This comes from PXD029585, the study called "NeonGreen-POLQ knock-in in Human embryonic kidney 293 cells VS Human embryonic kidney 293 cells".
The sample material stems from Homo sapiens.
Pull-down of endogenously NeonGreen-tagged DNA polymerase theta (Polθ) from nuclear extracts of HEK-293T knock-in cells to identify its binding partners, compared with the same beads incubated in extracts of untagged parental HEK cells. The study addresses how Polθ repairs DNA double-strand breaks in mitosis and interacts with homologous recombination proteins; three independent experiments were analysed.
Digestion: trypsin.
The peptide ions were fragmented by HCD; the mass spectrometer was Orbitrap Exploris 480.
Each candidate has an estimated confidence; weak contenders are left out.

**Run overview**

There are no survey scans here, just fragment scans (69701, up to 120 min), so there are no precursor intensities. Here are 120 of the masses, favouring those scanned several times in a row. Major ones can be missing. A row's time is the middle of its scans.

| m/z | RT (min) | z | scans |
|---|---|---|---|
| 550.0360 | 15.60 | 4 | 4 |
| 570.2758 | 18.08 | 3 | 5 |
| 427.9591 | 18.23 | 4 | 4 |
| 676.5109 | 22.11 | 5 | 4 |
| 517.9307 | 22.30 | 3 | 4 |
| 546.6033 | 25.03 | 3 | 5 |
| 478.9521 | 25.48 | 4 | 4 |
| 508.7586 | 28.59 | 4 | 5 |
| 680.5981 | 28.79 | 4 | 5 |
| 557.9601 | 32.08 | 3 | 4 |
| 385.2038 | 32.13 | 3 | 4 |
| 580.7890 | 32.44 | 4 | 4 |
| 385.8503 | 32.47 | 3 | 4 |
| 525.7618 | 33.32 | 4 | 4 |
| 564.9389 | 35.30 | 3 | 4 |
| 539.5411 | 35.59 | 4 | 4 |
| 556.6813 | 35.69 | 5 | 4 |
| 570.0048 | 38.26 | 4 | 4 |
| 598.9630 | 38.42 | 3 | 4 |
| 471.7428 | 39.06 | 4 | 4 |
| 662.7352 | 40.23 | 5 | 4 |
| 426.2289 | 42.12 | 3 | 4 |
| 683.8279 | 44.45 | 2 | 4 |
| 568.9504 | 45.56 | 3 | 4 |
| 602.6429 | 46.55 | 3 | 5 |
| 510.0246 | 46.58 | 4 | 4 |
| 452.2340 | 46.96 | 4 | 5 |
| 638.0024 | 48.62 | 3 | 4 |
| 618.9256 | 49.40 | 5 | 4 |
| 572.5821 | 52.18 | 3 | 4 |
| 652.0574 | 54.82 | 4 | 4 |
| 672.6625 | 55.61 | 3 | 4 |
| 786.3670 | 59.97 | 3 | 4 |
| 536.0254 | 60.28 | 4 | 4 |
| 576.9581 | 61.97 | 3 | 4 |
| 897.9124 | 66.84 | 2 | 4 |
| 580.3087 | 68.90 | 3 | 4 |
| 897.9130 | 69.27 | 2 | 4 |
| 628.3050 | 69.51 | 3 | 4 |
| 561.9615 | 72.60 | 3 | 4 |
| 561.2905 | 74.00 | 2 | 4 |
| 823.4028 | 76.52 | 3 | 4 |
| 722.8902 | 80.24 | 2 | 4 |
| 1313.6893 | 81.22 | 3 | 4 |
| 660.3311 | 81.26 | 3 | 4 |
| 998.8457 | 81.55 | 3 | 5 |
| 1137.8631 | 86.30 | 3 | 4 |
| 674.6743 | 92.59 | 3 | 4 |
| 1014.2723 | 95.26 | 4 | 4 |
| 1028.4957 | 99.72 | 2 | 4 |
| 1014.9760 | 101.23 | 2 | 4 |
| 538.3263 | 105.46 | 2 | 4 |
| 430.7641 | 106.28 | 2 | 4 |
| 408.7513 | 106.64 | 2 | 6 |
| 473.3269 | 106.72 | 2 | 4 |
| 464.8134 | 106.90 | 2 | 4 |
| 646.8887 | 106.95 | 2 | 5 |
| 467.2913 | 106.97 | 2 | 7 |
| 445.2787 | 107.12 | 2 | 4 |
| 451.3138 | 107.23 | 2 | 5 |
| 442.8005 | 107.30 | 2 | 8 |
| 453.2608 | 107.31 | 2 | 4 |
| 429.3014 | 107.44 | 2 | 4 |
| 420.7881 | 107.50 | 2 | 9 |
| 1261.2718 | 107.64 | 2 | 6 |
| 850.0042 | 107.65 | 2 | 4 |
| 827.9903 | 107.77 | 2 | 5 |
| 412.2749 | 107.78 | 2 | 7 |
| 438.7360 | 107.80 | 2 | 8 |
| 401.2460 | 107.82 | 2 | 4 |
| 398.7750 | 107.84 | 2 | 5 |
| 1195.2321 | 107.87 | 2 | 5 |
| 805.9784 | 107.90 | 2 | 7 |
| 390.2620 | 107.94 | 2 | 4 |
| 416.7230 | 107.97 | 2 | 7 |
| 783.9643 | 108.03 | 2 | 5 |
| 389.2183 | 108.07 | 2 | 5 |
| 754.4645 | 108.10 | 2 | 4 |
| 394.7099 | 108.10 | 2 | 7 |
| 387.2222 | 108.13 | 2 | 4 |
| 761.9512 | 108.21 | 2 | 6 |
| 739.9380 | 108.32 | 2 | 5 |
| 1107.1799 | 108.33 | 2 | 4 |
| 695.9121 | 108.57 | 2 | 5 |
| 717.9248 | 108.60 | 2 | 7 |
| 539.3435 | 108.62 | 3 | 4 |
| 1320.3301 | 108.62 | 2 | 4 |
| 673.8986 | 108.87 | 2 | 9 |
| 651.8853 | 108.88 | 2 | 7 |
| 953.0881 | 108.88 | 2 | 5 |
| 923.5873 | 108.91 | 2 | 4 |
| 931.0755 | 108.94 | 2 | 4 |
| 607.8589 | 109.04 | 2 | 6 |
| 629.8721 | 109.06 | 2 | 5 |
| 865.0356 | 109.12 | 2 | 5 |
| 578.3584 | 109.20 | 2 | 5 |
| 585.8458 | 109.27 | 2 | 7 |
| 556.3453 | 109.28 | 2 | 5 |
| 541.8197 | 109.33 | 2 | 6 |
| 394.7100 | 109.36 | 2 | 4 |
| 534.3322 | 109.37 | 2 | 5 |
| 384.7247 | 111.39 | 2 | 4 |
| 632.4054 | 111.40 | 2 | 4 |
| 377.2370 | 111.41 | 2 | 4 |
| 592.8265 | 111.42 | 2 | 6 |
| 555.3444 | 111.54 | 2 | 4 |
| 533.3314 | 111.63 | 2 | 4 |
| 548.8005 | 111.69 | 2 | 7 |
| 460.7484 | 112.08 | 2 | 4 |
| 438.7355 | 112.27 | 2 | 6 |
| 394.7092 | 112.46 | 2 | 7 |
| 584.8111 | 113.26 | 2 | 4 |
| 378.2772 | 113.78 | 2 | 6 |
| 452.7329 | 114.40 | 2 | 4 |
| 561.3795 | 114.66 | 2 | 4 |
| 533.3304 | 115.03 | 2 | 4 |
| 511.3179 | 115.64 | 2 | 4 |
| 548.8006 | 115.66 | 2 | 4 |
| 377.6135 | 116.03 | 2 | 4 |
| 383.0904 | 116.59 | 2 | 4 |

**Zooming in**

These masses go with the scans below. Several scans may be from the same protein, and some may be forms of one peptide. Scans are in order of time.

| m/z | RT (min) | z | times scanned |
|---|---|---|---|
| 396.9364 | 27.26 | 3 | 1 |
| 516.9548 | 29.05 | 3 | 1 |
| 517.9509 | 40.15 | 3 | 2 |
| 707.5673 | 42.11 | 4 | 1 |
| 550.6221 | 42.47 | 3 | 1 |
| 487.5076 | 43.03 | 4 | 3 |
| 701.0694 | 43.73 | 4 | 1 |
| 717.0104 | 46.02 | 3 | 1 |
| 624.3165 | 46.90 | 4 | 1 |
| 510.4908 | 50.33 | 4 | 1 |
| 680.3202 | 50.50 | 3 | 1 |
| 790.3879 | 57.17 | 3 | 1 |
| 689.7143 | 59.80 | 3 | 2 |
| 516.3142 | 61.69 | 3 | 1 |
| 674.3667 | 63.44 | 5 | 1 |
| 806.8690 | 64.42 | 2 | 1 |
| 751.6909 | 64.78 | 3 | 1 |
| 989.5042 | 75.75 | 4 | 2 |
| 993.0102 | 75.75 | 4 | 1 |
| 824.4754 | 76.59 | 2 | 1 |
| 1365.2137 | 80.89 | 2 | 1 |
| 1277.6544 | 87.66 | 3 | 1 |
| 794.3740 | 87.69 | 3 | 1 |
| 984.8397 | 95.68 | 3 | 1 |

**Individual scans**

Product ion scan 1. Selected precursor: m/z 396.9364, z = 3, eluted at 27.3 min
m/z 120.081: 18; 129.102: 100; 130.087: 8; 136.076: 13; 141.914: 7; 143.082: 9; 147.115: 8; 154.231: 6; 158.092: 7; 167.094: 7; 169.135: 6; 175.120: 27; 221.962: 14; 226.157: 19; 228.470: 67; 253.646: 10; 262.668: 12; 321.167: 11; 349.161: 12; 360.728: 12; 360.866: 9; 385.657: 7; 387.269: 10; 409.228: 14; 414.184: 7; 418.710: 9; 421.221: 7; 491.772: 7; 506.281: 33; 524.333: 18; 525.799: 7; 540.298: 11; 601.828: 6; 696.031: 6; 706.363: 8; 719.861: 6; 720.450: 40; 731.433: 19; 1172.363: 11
Fragment annotation:
- 720.450: y6+
- 175.120: y1+
- 524.333: y4+
- 262.668: y4++
- 360.728: y6++
- 387.269: y3+
- 158.092: y1-NH3+
Candidates:
1. KLKVPVHVIR - 90%
Protein: Polypeptide N-acetylgalactosaminyltransferase 1 (GALNT1, Q10472)

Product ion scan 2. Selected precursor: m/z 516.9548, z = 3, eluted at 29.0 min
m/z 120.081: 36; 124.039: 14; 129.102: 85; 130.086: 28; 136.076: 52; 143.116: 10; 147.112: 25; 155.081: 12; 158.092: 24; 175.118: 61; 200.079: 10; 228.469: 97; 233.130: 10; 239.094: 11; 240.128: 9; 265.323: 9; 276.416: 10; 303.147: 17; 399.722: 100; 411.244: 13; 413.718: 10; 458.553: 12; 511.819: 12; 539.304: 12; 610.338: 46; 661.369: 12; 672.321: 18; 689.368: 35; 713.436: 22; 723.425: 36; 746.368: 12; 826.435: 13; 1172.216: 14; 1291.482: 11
Fragment annotation:
- 175.118: y1+
- 610.338: y5+
- 723.425: y6+
- 120.081: imm F
- 689.368: b6+
- 158.092: y1-NH3+
- 826.435: b7+
- 411.244: y3+
- 539.304: y4+
- 413.718: b7++
Candidates:
1. AFRLNSHLAQHVR - 99%
Protein: Zinc finger and SCAN domain-containing protein 26 (ZSCAN26, Q16670)

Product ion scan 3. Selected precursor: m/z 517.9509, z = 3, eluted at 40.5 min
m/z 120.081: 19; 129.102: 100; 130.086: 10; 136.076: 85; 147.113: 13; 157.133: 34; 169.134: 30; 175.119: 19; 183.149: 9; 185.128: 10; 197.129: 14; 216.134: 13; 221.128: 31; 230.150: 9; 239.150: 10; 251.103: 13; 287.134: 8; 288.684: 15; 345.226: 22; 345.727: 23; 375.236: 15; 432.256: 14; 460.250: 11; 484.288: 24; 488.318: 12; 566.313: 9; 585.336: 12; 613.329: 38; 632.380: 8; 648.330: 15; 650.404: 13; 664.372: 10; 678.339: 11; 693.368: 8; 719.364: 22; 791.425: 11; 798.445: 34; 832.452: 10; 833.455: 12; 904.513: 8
Fragment annotation:
- 221.128: a2+
- 175.119: y1+
- 120.081: imm F
- 648.330: b6+
- 791.425: y6+
- 678.339: y5+
- 904.513: y7+
Candidates:
1. TFSQALLLTHHQR - 90%
Protein: Zinc finger and SCAN domain-containing protein 26 (ZSCAN26, Q16670)
Likely interfering peptide: VRIDEYDYSKPIQGQQK (4+), giving y1+ 147.113, y4+ 460.250, b4+ 484.288, b5+ 613.329, y7+ 798.445

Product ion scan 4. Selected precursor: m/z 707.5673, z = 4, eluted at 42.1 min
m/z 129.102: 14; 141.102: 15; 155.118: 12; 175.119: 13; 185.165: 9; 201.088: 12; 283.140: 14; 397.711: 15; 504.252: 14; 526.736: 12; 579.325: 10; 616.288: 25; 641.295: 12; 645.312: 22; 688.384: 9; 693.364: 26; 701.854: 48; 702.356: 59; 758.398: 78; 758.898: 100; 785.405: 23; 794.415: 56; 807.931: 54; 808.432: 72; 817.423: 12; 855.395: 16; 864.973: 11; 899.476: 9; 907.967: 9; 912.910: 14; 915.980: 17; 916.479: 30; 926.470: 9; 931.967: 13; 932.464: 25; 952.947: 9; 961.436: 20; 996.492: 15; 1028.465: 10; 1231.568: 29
Fragment annotation:
- 961.436: y16++
- 855.395: y14++
- 504.252: b4+
- 912.910: y15++
- 175.119: y1+
- 641.295: y16+++
Candidates:
1. QVFESDEAPDGNSYQDDQDDLKRR - 60%
Protein: Dedicator of cytokinesis protein 7 (DOCK7, Q96N67), if the peptide is right

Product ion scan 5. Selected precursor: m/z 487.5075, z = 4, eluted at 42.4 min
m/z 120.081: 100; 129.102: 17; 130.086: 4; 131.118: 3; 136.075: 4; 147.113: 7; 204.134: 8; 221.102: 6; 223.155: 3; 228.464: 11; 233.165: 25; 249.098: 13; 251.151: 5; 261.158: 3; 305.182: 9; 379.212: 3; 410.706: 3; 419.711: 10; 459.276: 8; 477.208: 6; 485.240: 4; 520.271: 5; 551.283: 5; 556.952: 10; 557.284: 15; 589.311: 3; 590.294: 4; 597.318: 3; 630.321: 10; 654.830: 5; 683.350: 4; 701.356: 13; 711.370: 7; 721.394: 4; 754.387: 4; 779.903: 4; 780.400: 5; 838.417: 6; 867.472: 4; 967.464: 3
Fragment annotation:
- 120.081: imm F
- 233.165: a2+
- 129.102: y1-H2O+
- 701.356: y7+
- 630.321: y6+
- 419.711: y8++
- 305.182: y3+
- 204.134: y2+
- 711.370: y13++
- 147.113: y1+
- 838.417: y8+
- 654.830: y12++
- 251.151: int HL
- 780.400: y14++ 13C
- 520.271: y14+++
- 779.903: y14++
- 130.086: y1-NH3+
- 867.472: b7+
- 683.350: y7-H2O+
- 754.387: b6+
- 967.464: y9+
- 597.318: y11++
- 261.158: b2+
- 223.155: int HL-CO
- 379.212: int IQH
- 410.706: y8-H2O++
Candidates:
1. FIQHLDLIEHASTHTGK - 99%
Protein: Zinc finger and SCAN domain-containing protein 26 (ZSCAN26, Q16670)

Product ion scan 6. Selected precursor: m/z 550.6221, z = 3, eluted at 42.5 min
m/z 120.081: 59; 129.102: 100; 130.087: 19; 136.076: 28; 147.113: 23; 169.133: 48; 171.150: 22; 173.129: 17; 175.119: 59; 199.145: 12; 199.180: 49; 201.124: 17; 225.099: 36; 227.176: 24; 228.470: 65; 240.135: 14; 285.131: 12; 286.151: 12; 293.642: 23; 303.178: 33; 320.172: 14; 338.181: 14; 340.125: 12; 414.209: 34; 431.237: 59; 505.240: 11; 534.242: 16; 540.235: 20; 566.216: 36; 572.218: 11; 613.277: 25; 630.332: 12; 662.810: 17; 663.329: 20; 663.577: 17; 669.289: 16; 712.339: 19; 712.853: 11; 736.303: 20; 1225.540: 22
Fragment annotation:
- 129.102: y1-H2O+
- 199.180: a2+
- 613.277: y12++
- 227.176: b2+
- 147.113: y1+
- 1225.540: y12+
- 712.339: y14++
- 130.087: y1-NH3+
- 662.810: y13++
- 505.240: y10++
Candidates:
1. LIVVTDSCGRVESSGK - 90%
Protein: Zinc finger and SCAN domain-containing protein 26 (ZSCAN26, Q16670)

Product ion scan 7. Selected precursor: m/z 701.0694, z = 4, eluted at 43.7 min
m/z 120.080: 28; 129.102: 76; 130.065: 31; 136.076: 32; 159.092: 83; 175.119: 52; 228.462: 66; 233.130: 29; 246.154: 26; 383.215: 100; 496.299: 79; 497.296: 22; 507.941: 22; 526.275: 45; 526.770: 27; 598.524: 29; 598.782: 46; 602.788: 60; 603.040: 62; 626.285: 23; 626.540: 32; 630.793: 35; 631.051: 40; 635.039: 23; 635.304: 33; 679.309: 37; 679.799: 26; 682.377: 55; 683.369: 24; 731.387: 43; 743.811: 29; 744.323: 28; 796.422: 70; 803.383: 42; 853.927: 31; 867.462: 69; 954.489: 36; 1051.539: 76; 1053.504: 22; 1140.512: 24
Fragment annotation: no ion series assigned
Candidates: unassigned

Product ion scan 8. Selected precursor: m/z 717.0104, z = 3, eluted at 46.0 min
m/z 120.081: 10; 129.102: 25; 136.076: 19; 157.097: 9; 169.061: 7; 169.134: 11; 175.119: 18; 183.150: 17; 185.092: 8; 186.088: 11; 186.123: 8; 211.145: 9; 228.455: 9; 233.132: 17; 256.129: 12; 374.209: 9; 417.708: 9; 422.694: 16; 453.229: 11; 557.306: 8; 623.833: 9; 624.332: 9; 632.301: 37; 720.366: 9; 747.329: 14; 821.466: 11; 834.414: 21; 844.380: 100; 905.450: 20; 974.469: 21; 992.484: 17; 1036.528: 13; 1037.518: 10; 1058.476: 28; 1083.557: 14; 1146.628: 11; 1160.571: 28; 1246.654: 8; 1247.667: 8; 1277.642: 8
Fragment annotation:
- 844.380: y8+
- 632.301: y6+
- 1058.476: y10+
- 834.414: b7+
- 974.469: b9-H2O+
- 905.450: b8+
- 136.076: imm Y
- 175.119: y1+
- 992.484: b9+
- 422.694: y8++
- 747.329: y7+
- 186.088: int NA
- 453.229: b8++
- 720.366: b6+
- 417.708: b7++
- 557.306: b5+
Candidates:
1. ALRTDYNASVS(fo)VPDSSGPER - 80%
Protein: Heterogeneous nuclear ribonucleoprotein K (HNRNPK, P61978), if the peptide is right

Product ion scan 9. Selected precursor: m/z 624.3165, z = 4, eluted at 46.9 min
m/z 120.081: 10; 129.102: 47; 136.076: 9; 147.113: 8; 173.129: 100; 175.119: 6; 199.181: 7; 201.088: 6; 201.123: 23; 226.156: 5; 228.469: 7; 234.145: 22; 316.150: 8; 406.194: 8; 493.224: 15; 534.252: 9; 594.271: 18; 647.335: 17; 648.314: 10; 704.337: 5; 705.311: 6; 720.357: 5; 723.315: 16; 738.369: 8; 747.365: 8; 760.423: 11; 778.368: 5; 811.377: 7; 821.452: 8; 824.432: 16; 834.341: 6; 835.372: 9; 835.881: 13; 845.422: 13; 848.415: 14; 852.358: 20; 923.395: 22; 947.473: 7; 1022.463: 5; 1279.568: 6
Fragment annotation:
- 647.335: y5+
- 760.423: y6+
- 534.252: y4+
- 811.377: b15++
- 175.119: y1+
Candidates:
1. AKDPPRSPPDSESEQLLLETER - 60%
Protein: Pleckstrin homology domain-containing family O member 1 (PLEKHO1, Q53GL0), if the peptide is right
Likely interfering peptide: SLDFKEQVAEETSGDSK (3+), giving y1+ 147.113, b2+ 201.123, y2+ 234.145, b3+ 316.150, y4+ 406.194, y5+ 493.224, y6+ 594.271, b6+ 720.357, y7+ 723.315, b7+ 848.415, y8+ 852.358, y9+ 923.395, y10+ 1022.463, y12+ 1279.568

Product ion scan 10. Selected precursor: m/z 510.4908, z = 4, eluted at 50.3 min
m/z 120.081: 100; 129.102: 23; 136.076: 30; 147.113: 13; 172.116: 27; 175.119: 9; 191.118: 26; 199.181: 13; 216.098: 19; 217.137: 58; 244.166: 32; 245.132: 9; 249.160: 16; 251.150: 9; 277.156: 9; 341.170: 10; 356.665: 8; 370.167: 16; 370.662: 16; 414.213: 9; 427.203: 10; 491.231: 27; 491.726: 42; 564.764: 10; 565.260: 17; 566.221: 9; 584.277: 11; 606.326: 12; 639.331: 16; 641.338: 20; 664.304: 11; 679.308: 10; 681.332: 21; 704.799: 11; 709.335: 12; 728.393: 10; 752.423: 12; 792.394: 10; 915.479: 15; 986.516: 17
Fragment annotation:
- 120.081: imm F
- 491.726: b9-NH3++
- 244.166: y2+
- 129.102: y1-H2O+
- 565.260: b10-NH3++
- 370.167: b7-H2O++
- 370.662: b7-NH3++
- 147.113: y1+
- 606.326: y5+
- 709.335: y6+
- 427.203: b8-NH3++
- 564.764: b10-H2O++
- 251.150: int HL
Candidates:
1. QPGHAEHLEFPSCSFQPK - 90%
Protein: Homeobox protein Hox-B9 (HOXB9, P17482)
Likely interfering peptide: ARDINAVLIDM(ox)ER (3+), giving y1+ 175.119, y4+ 566.221, b6+ 641.338, y5+ 679.308, y6+ 792.394

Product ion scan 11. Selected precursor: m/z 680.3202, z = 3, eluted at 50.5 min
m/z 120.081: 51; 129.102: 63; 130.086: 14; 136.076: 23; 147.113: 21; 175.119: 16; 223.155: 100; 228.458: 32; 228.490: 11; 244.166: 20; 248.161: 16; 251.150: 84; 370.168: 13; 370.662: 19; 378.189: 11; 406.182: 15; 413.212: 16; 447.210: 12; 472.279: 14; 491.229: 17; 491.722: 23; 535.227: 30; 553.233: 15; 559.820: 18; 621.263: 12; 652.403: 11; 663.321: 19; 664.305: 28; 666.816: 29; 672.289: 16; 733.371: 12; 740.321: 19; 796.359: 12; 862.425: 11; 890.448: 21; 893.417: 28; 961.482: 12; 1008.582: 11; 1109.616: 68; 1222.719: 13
Fragment annotation:
- 129.102: y1-H2O+
- 120.081: imm F
- 893.417: y8+
- 491.722: b9-NH3++
- 147.113: y1+
- 244.166: y2+
- 370.662: b7-NH3++
- 740.321: b7-NH3+
- 491.229: b5+
- 130.086: y1-NH3+
- 370.168: b7-H2O++
- 447.210: y8++
- 796.359: y7+
Candidates:
1. QPGHAEHLEFPSCSFQPK - 90%
Protein: Homeobox protein Hox-B9 (HOXB9, P17482)

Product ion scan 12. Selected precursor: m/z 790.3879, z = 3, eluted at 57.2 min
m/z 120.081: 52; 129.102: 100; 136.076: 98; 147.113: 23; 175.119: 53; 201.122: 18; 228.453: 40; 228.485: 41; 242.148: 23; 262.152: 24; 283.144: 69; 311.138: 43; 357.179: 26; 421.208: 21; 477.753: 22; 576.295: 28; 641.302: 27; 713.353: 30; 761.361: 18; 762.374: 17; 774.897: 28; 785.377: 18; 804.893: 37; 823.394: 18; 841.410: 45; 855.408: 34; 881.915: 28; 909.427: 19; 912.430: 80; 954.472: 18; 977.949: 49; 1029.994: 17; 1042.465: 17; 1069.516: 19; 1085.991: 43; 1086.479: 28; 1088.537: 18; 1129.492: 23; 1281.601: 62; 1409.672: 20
Fragment annotation:
- 136.076: imm Y
- 283.144: a2+
- 1281.601: y12+
- 175.119: y1+
- 120.081: imm F
- 841.410: y8+
- 311.138: b2+
- 713.353: y6+
- 576.295: y5+
- 641.302: y12++
- 357.179: y6++
- 242.148: int LQ
- 477.753: y9++
- 421.208: y8++
- 1409.672: y13+
- 1069.516: y10+
- 909.427: y17++
- 1088.537: b9+
- 823.394: y15++
- 1029.994: y19++
Candidates:
1. YFLQATHVQPDDIGAHMNVGR - 99%
Protein: Protein O-mannosyl-transferase TMTC3 (TMTC3, Q6ZXV5)

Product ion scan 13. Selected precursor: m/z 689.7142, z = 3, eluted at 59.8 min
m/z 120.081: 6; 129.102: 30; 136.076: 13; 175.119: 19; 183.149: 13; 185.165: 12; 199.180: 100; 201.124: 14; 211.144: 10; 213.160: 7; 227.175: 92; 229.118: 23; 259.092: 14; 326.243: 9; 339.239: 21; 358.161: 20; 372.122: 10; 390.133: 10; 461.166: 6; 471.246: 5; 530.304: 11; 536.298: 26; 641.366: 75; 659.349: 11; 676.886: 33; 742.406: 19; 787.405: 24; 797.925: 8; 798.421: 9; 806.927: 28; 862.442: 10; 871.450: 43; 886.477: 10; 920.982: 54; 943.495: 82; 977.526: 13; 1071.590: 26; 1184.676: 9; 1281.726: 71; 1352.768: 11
Fragment annotation:
- 199.180: a2+
- 227.175: b2+
- 943.495: y8+
- 641.366: y11++
- 1281.726: y11+
- 920.982: y16++
- 871.450: y15++
- 676.886: y12++
- 806.927: y14++
- 1071.590: y9+
- 536.298: y9++
- 787.405: y6+
- 229.118: int VE
- 339.239: int PLK
- 358.161: int VEE
- 742.406: y13++
- 175.119: y1+
- 201.124: int VE-CO
- 259.092: int EE
- 977.526: y17++
- 183.149: int PL-CO
- 185.165: int LV-CO
- 530.304: y4+
- 659.349: y5+
- 1352.768: y12+
- 211.144: int PL
- 372.122: int EEM-H2O
- 862.442: y15-H2O++
- 886.477: y7+
- 390.133: int EEM
- 1184.676: y10+
- 798.421: y14-NH3++
- 326.243: b3+
- 797.925: y14-H2O++
- 213.160: int LV
- 471.246: int LVEE
Candidates:
1. ILVEEMAPLKGVQEQQVR - 99%
Protein: Zinc finger and SCAN domain-containing protein 26 (ZSCAN26, Q16670)

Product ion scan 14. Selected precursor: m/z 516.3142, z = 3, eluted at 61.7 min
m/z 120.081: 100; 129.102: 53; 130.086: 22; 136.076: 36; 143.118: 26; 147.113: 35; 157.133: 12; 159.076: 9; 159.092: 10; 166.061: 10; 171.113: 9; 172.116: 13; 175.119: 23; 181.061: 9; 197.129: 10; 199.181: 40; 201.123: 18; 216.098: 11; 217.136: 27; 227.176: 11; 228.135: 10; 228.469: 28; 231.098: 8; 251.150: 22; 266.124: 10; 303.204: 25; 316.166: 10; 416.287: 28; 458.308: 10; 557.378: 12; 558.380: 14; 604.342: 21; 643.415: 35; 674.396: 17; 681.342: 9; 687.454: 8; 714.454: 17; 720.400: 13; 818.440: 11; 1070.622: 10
Fragment annotation:
- 129.102: y1-H2O+
- 199.181: a2+
- 643.415: y7+
- 147.113: y1+
- 416.287: y4+
- 303.204: y3+
- 130.086: y1-NH3+
- 604.342: y12++
- 714.454: y8+
- 720.400: b6+
- 227.176: b2+
- 1070.622: y11+
- 228.135: int GGI
Candidates:
1. LLIHQS(fo)LAGGIIGVK - 85%
Protein: Heterogeneous nuclear ribonucleoprotein K (HNRNPK, P61978)

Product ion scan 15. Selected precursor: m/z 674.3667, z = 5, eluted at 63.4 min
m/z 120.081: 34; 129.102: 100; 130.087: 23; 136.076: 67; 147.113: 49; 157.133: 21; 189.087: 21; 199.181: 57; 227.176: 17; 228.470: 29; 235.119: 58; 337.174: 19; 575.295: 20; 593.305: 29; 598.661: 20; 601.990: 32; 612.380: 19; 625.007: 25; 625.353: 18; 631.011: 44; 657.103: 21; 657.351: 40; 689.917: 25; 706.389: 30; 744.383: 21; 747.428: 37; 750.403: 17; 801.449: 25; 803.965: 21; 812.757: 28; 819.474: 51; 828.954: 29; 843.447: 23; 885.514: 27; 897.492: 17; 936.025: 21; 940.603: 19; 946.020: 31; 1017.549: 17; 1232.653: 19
Fragment annotation:
- 129.102: y1-H2O+
- 199.181: a2+
- 819.474: b8+
- 147.113: y1+
- 631.011: y18+++
- 946.020: y18++
- 828.954: y16++
- 593.305: int PHVTSA
- 812.757: y23+++
- 801.449: b8-H2O+
- 130.087: y1-NH3+
- 598.661: y17+++
- 940.603: y8+
- 612.380: y11++
- 625.353: b12++
- 897.492: y17++
- 227.176: b2+
Candidates:
1. LIPHVTSAISTELDPHGMSASPSVISRPIVQK - 90%
Protein: Uncharacterized protein KIAA1958 (KIAA1958, Q8N8K9)

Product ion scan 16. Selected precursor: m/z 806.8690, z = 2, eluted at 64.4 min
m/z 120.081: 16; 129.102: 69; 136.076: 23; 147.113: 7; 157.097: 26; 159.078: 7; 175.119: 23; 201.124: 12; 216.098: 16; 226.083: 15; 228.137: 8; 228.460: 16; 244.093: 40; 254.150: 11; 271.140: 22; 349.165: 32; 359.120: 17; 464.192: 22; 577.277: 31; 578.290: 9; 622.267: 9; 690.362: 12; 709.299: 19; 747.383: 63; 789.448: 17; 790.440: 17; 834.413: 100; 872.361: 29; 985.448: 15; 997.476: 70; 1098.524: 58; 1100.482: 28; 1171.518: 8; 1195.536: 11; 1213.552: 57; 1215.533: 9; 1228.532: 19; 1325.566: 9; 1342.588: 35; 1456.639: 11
Fragment annotation:
- 834.413: y8+
- 997.476: y9+
- 129.102: a2+
- 747.383: y7+
- 1098.524: y10+
- 1213.552: y11+
- 244.093: int NE
- 1342.588: y12+
- 349.165: y3+
- 577.277: y5+
- 157.097: b2+
- 175.119: y1+
- 136.076: imm Y
- 271.140: b3+
- 464.192: y4+
- 359.120: int NED
- 216.098: int NE-CO
- 226.083: int NE-H2O
- 690.362: y6+
- 1456.639: y13+
- 1195.536: y11-H2O+
- 1325.566: y12-NH3+
Candidates:
1. GVNEDTYSGILDCAR - 99%
Protein: Mitochondrial glutamate carrier 1 (SLC25A22, Q9H936)

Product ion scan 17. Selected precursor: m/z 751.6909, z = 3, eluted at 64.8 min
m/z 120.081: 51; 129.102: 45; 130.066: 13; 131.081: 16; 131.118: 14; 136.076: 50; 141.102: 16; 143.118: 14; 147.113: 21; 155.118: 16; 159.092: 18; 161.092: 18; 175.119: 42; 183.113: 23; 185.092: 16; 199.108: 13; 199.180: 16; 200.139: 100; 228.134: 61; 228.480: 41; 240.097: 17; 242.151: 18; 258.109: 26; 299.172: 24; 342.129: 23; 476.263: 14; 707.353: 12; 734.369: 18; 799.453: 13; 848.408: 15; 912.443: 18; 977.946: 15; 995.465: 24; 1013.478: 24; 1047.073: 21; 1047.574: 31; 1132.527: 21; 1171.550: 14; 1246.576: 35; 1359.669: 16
Fragment annotation:
- 200.139: a2+
- 228.134: b2+
- 120.081: imm F
- 136.076: imm Y
- 175.119: y1+
- 1246.576: y10+
- 995.465: y8+
- 1013.478: y17++
- 299.172: b3+
- 1132.527: y9+
- 734.369: y6+
- 912.443: y15++
- 1359.669: y11+
- 977.946: y16++
Candidates:
1. NLAMEATYINHNFSQQCLR - 98%
Protein: Eukaryotic translation initiation factor 3 subunit D (EIF3D, O15371)

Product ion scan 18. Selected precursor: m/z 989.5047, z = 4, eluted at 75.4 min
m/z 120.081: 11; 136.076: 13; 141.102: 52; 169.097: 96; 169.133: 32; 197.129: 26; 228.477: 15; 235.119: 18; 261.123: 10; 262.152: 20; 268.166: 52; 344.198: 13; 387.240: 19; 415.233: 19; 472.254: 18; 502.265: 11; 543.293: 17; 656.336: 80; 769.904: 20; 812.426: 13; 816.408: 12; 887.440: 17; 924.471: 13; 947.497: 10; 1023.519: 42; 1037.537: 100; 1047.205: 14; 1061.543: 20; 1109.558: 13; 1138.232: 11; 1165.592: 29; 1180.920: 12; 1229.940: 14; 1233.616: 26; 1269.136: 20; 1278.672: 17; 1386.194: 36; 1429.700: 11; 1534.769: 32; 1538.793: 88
Fragment annotation:
- 1037.537: y10+
- 169.097: b2+
- 1538.793: y14+
- 656.336: y6+
- 268.166: b3+
- 141.102: a2+
- 1023.519: y29+++
- 1386.194: y26++
- 1534.769: y29++
- 169.133: int PV-CO
- 1165.592: y11+
- 197.129: int PV
- 1233.616: y23++
- 1269.136: y24++
- 769.904: y14++
- 1061.543: y19++
- 262.152: y2+
- 387.240: a4+
- 415.233: b4+
- 235.119: int PH
- 472.254: b5+
- 1278.672: y12+
- 543.293: b6+
- 887.440: b9+
- 1047.205: y30+++
- 1229.940: y35+++
- 924.471: y26+++
- 1109.558: y20-NH3++
- 812.426: y8+
- 344.198: int PVF
- 136.076: imm Y
- 1180.920: y34+++
- 816.408: b8+
- 1429.700: y27++
- 1138.232: y32+++
- 502.265: int PYIQ
- 120.081: imm F
- 261.123: int PY
Candidates:
1. APVFGASWAPLSPHASGSLPSVYHPYIQPQGVPPAESR - 98%
Protein: Homeobox protein Hox-B9 (HOXB9, P17482)

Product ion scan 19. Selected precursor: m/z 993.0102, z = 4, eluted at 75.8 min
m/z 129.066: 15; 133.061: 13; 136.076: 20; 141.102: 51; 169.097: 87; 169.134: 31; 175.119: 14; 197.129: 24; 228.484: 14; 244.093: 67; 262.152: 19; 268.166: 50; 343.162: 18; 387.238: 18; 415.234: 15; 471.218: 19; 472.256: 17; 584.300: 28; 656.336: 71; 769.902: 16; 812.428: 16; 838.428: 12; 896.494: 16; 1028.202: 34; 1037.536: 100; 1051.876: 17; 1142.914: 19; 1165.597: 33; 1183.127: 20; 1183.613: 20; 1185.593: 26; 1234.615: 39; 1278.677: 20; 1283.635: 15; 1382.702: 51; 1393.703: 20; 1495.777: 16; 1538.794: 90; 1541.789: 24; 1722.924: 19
Fragment annotation: no ion series assigned
Candidates: not identified

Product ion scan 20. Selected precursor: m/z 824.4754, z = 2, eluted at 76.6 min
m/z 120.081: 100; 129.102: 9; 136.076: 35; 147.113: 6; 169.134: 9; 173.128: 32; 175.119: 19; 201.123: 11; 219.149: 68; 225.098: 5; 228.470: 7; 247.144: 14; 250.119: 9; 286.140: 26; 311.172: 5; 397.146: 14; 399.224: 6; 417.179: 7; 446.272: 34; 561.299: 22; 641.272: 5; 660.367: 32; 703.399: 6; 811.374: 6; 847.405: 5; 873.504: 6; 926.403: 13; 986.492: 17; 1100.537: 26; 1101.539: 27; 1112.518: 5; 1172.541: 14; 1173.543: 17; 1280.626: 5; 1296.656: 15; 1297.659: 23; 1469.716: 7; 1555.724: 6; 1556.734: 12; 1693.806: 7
Fragment annotation:
- 286.140: b3+
- 129.102: y1-H2O+
- 147.113: y1+
- 399.224: b4+
Candidates:
1. (ac)-ATALVSAHSLAPLNLK - 60%
2. YGLLNVTKIAENGKK - 10%
Protein: Zinc finger and SCAN domain-containing protein 26 (ZSCAN26, Q16670), if the peptide is right
Likely interfering peptide: FVDGLMIHSGDPVNYYVDTAVR (3+), giving y1+ 175.119, b2+ 247.144, y4+ 446.272, y5+ 561.299, y6+ 660.367, y8+ 986.492, y9+ 1100.537, b11+ 1172.541, y11+ 1296.656

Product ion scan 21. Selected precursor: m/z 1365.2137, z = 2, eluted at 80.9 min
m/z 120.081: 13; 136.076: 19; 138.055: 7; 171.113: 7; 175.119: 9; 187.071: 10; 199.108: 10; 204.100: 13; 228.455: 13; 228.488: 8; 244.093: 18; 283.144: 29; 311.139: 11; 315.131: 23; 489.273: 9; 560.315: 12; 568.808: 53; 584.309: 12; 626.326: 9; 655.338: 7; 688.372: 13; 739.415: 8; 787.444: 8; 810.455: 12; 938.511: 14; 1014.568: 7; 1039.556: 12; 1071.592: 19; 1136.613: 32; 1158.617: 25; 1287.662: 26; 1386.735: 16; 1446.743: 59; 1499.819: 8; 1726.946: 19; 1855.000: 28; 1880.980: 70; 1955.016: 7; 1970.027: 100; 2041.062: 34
Fragment annotation: no ion series assigned
Candidates: unknown

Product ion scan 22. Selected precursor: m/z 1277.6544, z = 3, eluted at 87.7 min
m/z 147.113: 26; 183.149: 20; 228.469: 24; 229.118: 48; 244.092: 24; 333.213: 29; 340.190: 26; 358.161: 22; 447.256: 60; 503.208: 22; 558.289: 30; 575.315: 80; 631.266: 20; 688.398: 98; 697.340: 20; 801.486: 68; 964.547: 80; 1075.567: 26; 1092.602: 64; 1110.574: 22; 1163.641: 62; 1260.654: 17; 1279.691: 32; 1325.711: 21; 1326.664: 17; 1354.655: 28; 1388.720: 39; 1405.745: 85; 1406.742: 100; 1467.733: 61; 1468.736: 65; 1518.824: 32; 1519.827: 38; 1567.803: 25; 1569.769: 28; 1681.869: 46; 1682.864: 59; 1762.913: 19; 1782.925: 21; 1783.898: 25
Fragment annotation:
- 1406.742: y12+ 13C
- 688.398: y6+
- 1405.745: y12+
- 575.315: y5+
- 964.547: y8+
- 801.486: y7+
- 1468.736: b13+ 13C
- 1092.602: y9+
- 1163.641: y10+
- 1467.733: b13+
- 447.256: y4+
- 1682.864: b15+ 13C
- 229.118: b2+
- 1681.869: b15+
- 1388.720: y12-NH3+
- 1519.827: y13+ 13C
- 1518.824: y13+
- 558.289: y5-NH3+
- 333.213: y3+
- 1354.655: b12+
- 147.113: y1+
- 340.190: int EPL
- 1783.898: b32-H2O++
- 244.092: int QD
- 358.161: b3+
- 1782.925: b16+
- 697.340: b6+
- 1260.654: y11-NH3+
Candidates:
1. IDEPLEGSEDRIITITGTQDQIQNAQYLLQNSVK via the M+1 peak - 75%
2. IDEPLEGSEDRIITITGTQDQ(deam)IQNAQYLLQNSVK - 10%
Protein: Heterogeneous nuclear ribonucleoprotein K (HNRNPK, P61978), if the peptide is right

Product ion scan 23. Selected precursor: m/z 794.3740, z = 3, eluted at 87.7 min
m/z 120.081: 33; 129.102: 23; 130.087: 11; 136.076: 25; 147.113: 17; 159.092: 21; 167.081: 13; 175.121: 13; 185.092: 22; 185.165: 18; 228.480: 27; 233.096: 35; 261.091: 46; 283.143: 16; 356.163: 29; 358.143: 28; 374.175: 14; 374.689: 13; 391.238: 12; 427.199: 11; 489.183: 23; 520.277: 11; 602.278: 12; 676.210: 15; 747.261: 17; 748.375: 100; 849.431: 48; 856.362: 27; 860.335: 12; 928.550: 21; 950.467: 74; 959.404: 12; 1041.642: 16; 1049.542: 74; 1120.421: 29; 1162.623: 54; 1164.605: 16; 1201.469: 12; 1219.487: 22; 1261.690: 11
Fragment annotation:
- 748.375: y6+
- 950.467: y8+
- 1049.542: y9+
- 1162.623: y10+
- 849.431: y7+
- 261.091: int ME
- 233.096: int ME-CO
- 356.163: int EML-H2O
- 1120.421: b12+
- 358.143: int PME
- 489.183: int PMEM
- 129.102: y1-H2O+
- 1219.487: b13+
- 147.113: y1+
- 374.175: int EML
- 374.689: y6++
- 391.238: y3+
- 1201.469: b13-H2O+
- 520.277: y4+
- 130.087: y1-NH3+
- 1261.690: y11+
Candidates:
1. EM(ox)LAGCGAGT(-h2o)CQVIVTTPMEMLK - 20%
2. E(-h2o)M(ox)LAGCGAGTCQVIVTTPMEMLK - 15%
Protein: Mitochondrial glutamate carrier 1 (SLC25A22, Q9H936), if the peptide is right

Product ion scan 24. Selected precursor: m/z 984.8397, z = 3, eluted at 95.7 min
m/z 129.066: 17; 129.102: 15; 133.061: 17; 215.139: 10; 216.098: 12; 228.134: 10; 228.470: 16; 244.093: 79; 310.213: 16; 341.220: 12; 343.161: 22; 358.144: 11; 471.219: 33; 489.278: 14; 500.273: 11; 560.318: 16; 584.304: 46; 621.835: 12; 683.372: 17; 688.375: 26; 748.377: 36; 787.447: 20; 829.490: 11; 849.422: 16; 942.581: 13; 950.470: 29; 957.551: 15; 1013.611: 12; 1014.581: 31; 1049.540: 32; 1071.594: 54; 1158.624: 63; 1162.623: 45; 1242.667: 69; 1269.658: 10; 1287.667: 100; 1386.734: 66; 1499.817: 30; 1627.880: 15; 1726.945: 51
Fragment annotation:
- 1162.623: y10+
- 748.377: y6+
- 1049.540: y9+
- 950.470: y8+
- 310.213: b3-H2O+
- 849.422: y7+
- 129.102: y1-H2O+
- 942.581: b8+
- 1013.611: b9+
- 829.490: b7+
- 215.139: b2+
Candidates:
1. LTLLKEMLAGCGAGTCQ(deam)VIVTTPMEMLK - 50%
2. LTLLKEMLAGCGAGTCQVIVTTPMEMLK via the M+1 peak - 35%
Protein: Mitochondrial glutamate carrier 1 (SLC25A22, Q9H936)

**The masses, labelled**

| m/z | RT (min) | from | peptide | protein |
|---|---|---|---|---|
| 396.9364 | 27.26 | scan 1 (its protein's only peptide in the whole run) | KLKVPVHVIR | GALNT1 (rests on one peptide) |
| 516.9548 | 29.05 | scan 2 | AFRLNSHLAQHVR | ZSCAN26 |
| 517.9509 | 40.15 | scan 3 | TFSQALLLTHHQR | ZSCAN26 |
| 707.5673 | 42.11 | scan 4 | QVFESDEAPDGNSYQDDQDDLKRR (uncertain) | DOCK7, if the peptide is right |
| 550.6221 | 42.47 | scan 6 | LIVVTDSCGRVESSGK | ZSCAN26 |
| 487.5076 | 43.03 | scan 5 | FIQHLDLIEHASTHTGK | ZSCAN26 |
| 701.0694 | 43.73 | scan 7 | not assigned | - |
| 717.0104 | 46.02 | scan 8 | ALRTDYNASVS(fo)VPDSSGPER (uncertain) | HNRNPK, if the peptide is right |
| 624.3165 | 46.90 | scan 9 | AKDPPRSPPDSESEQLLLETER (uncertain) | PLEKHO1, if the peptide is right |
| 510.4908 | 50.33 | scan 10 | QPGHAEHLEFPSCSFQPK | HOXB9 |
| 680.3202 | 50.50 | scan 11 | QPGHAEHLEFPSCSFQPK | HOXB9 |
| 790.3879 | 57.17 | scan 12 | YFLQATHVQPDDIGAHMNVGR | TMTC3 |
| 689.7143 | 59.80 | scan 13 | ILVEEMAPLKGVQEQQVR | ZSCAN26 |
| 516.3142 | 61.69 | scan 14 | LLIHQS(fo)LAGGIIGVK | HNRNPK |
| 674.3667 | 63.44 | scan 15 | LIPHVTSAISTELDPHGMSASPSVISRPIVQK | KIAA1958 |
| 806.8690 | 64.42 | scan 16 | GVNEDTYSGILDCAR | SLC25A22 |
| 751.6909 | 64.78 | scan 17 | NLAMEATYINHNFSQQCLR | EIF3D |
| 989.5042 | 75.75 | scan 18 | APVFGASWAPLSPHASGSLPSVYHPYIQPQGVPPAESR | HOXB9 |
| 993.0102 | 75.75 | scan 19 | not assigned | - |
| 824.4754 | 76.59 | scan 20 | (ac)-ATALVSAHSLAPLNLK (uncertain) | ZSCAN26, if the peptide is right |
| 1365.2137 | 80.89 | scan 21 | not assigned | - |
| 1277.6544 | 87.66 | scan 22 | IDEPLEGSEDRIITITGTQDQIQNAQYLLQNSVK via the M+1 peak (uncertain) | HNRNPK, if the peptide is right |
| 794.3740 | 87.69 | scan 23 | EM(ox)LAGCGAGT(-h2o)CQVIVTTPMEMLK (only a guess) | SLC25A22, if the peptide is right |
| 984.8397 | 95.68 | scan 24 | LTLLKEMLAGCGAGTCQ(deam)VIVTTPMEMLK (uncertain) | SLC25A22 |

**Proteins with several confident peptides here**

- Scans 2, 3, 5, 6 and 13: 5 peptides of Zinc finger and SCAN domain-containing protein 26 (ZSCAN26, Q16670). These scans cover residues 149-166, 189-204, 240-256, 374-386 and 430-442 of its 478 residues. Scan 20 may belong here too.
- Scans 10, 11 and 18: 2 peptides of Homeobox protein Hox-B9 (HOXB9, P17482). These scans cover residues 38-93 of its 250 residues.
- Scans 16 and 24: 2 peptides of Mitochondrial glutamate carrier 1 (SLC25A22, Q9H936). These scans cover residues 101-128 and 259-273 of its 323 residues. Scan 23 may belong here too.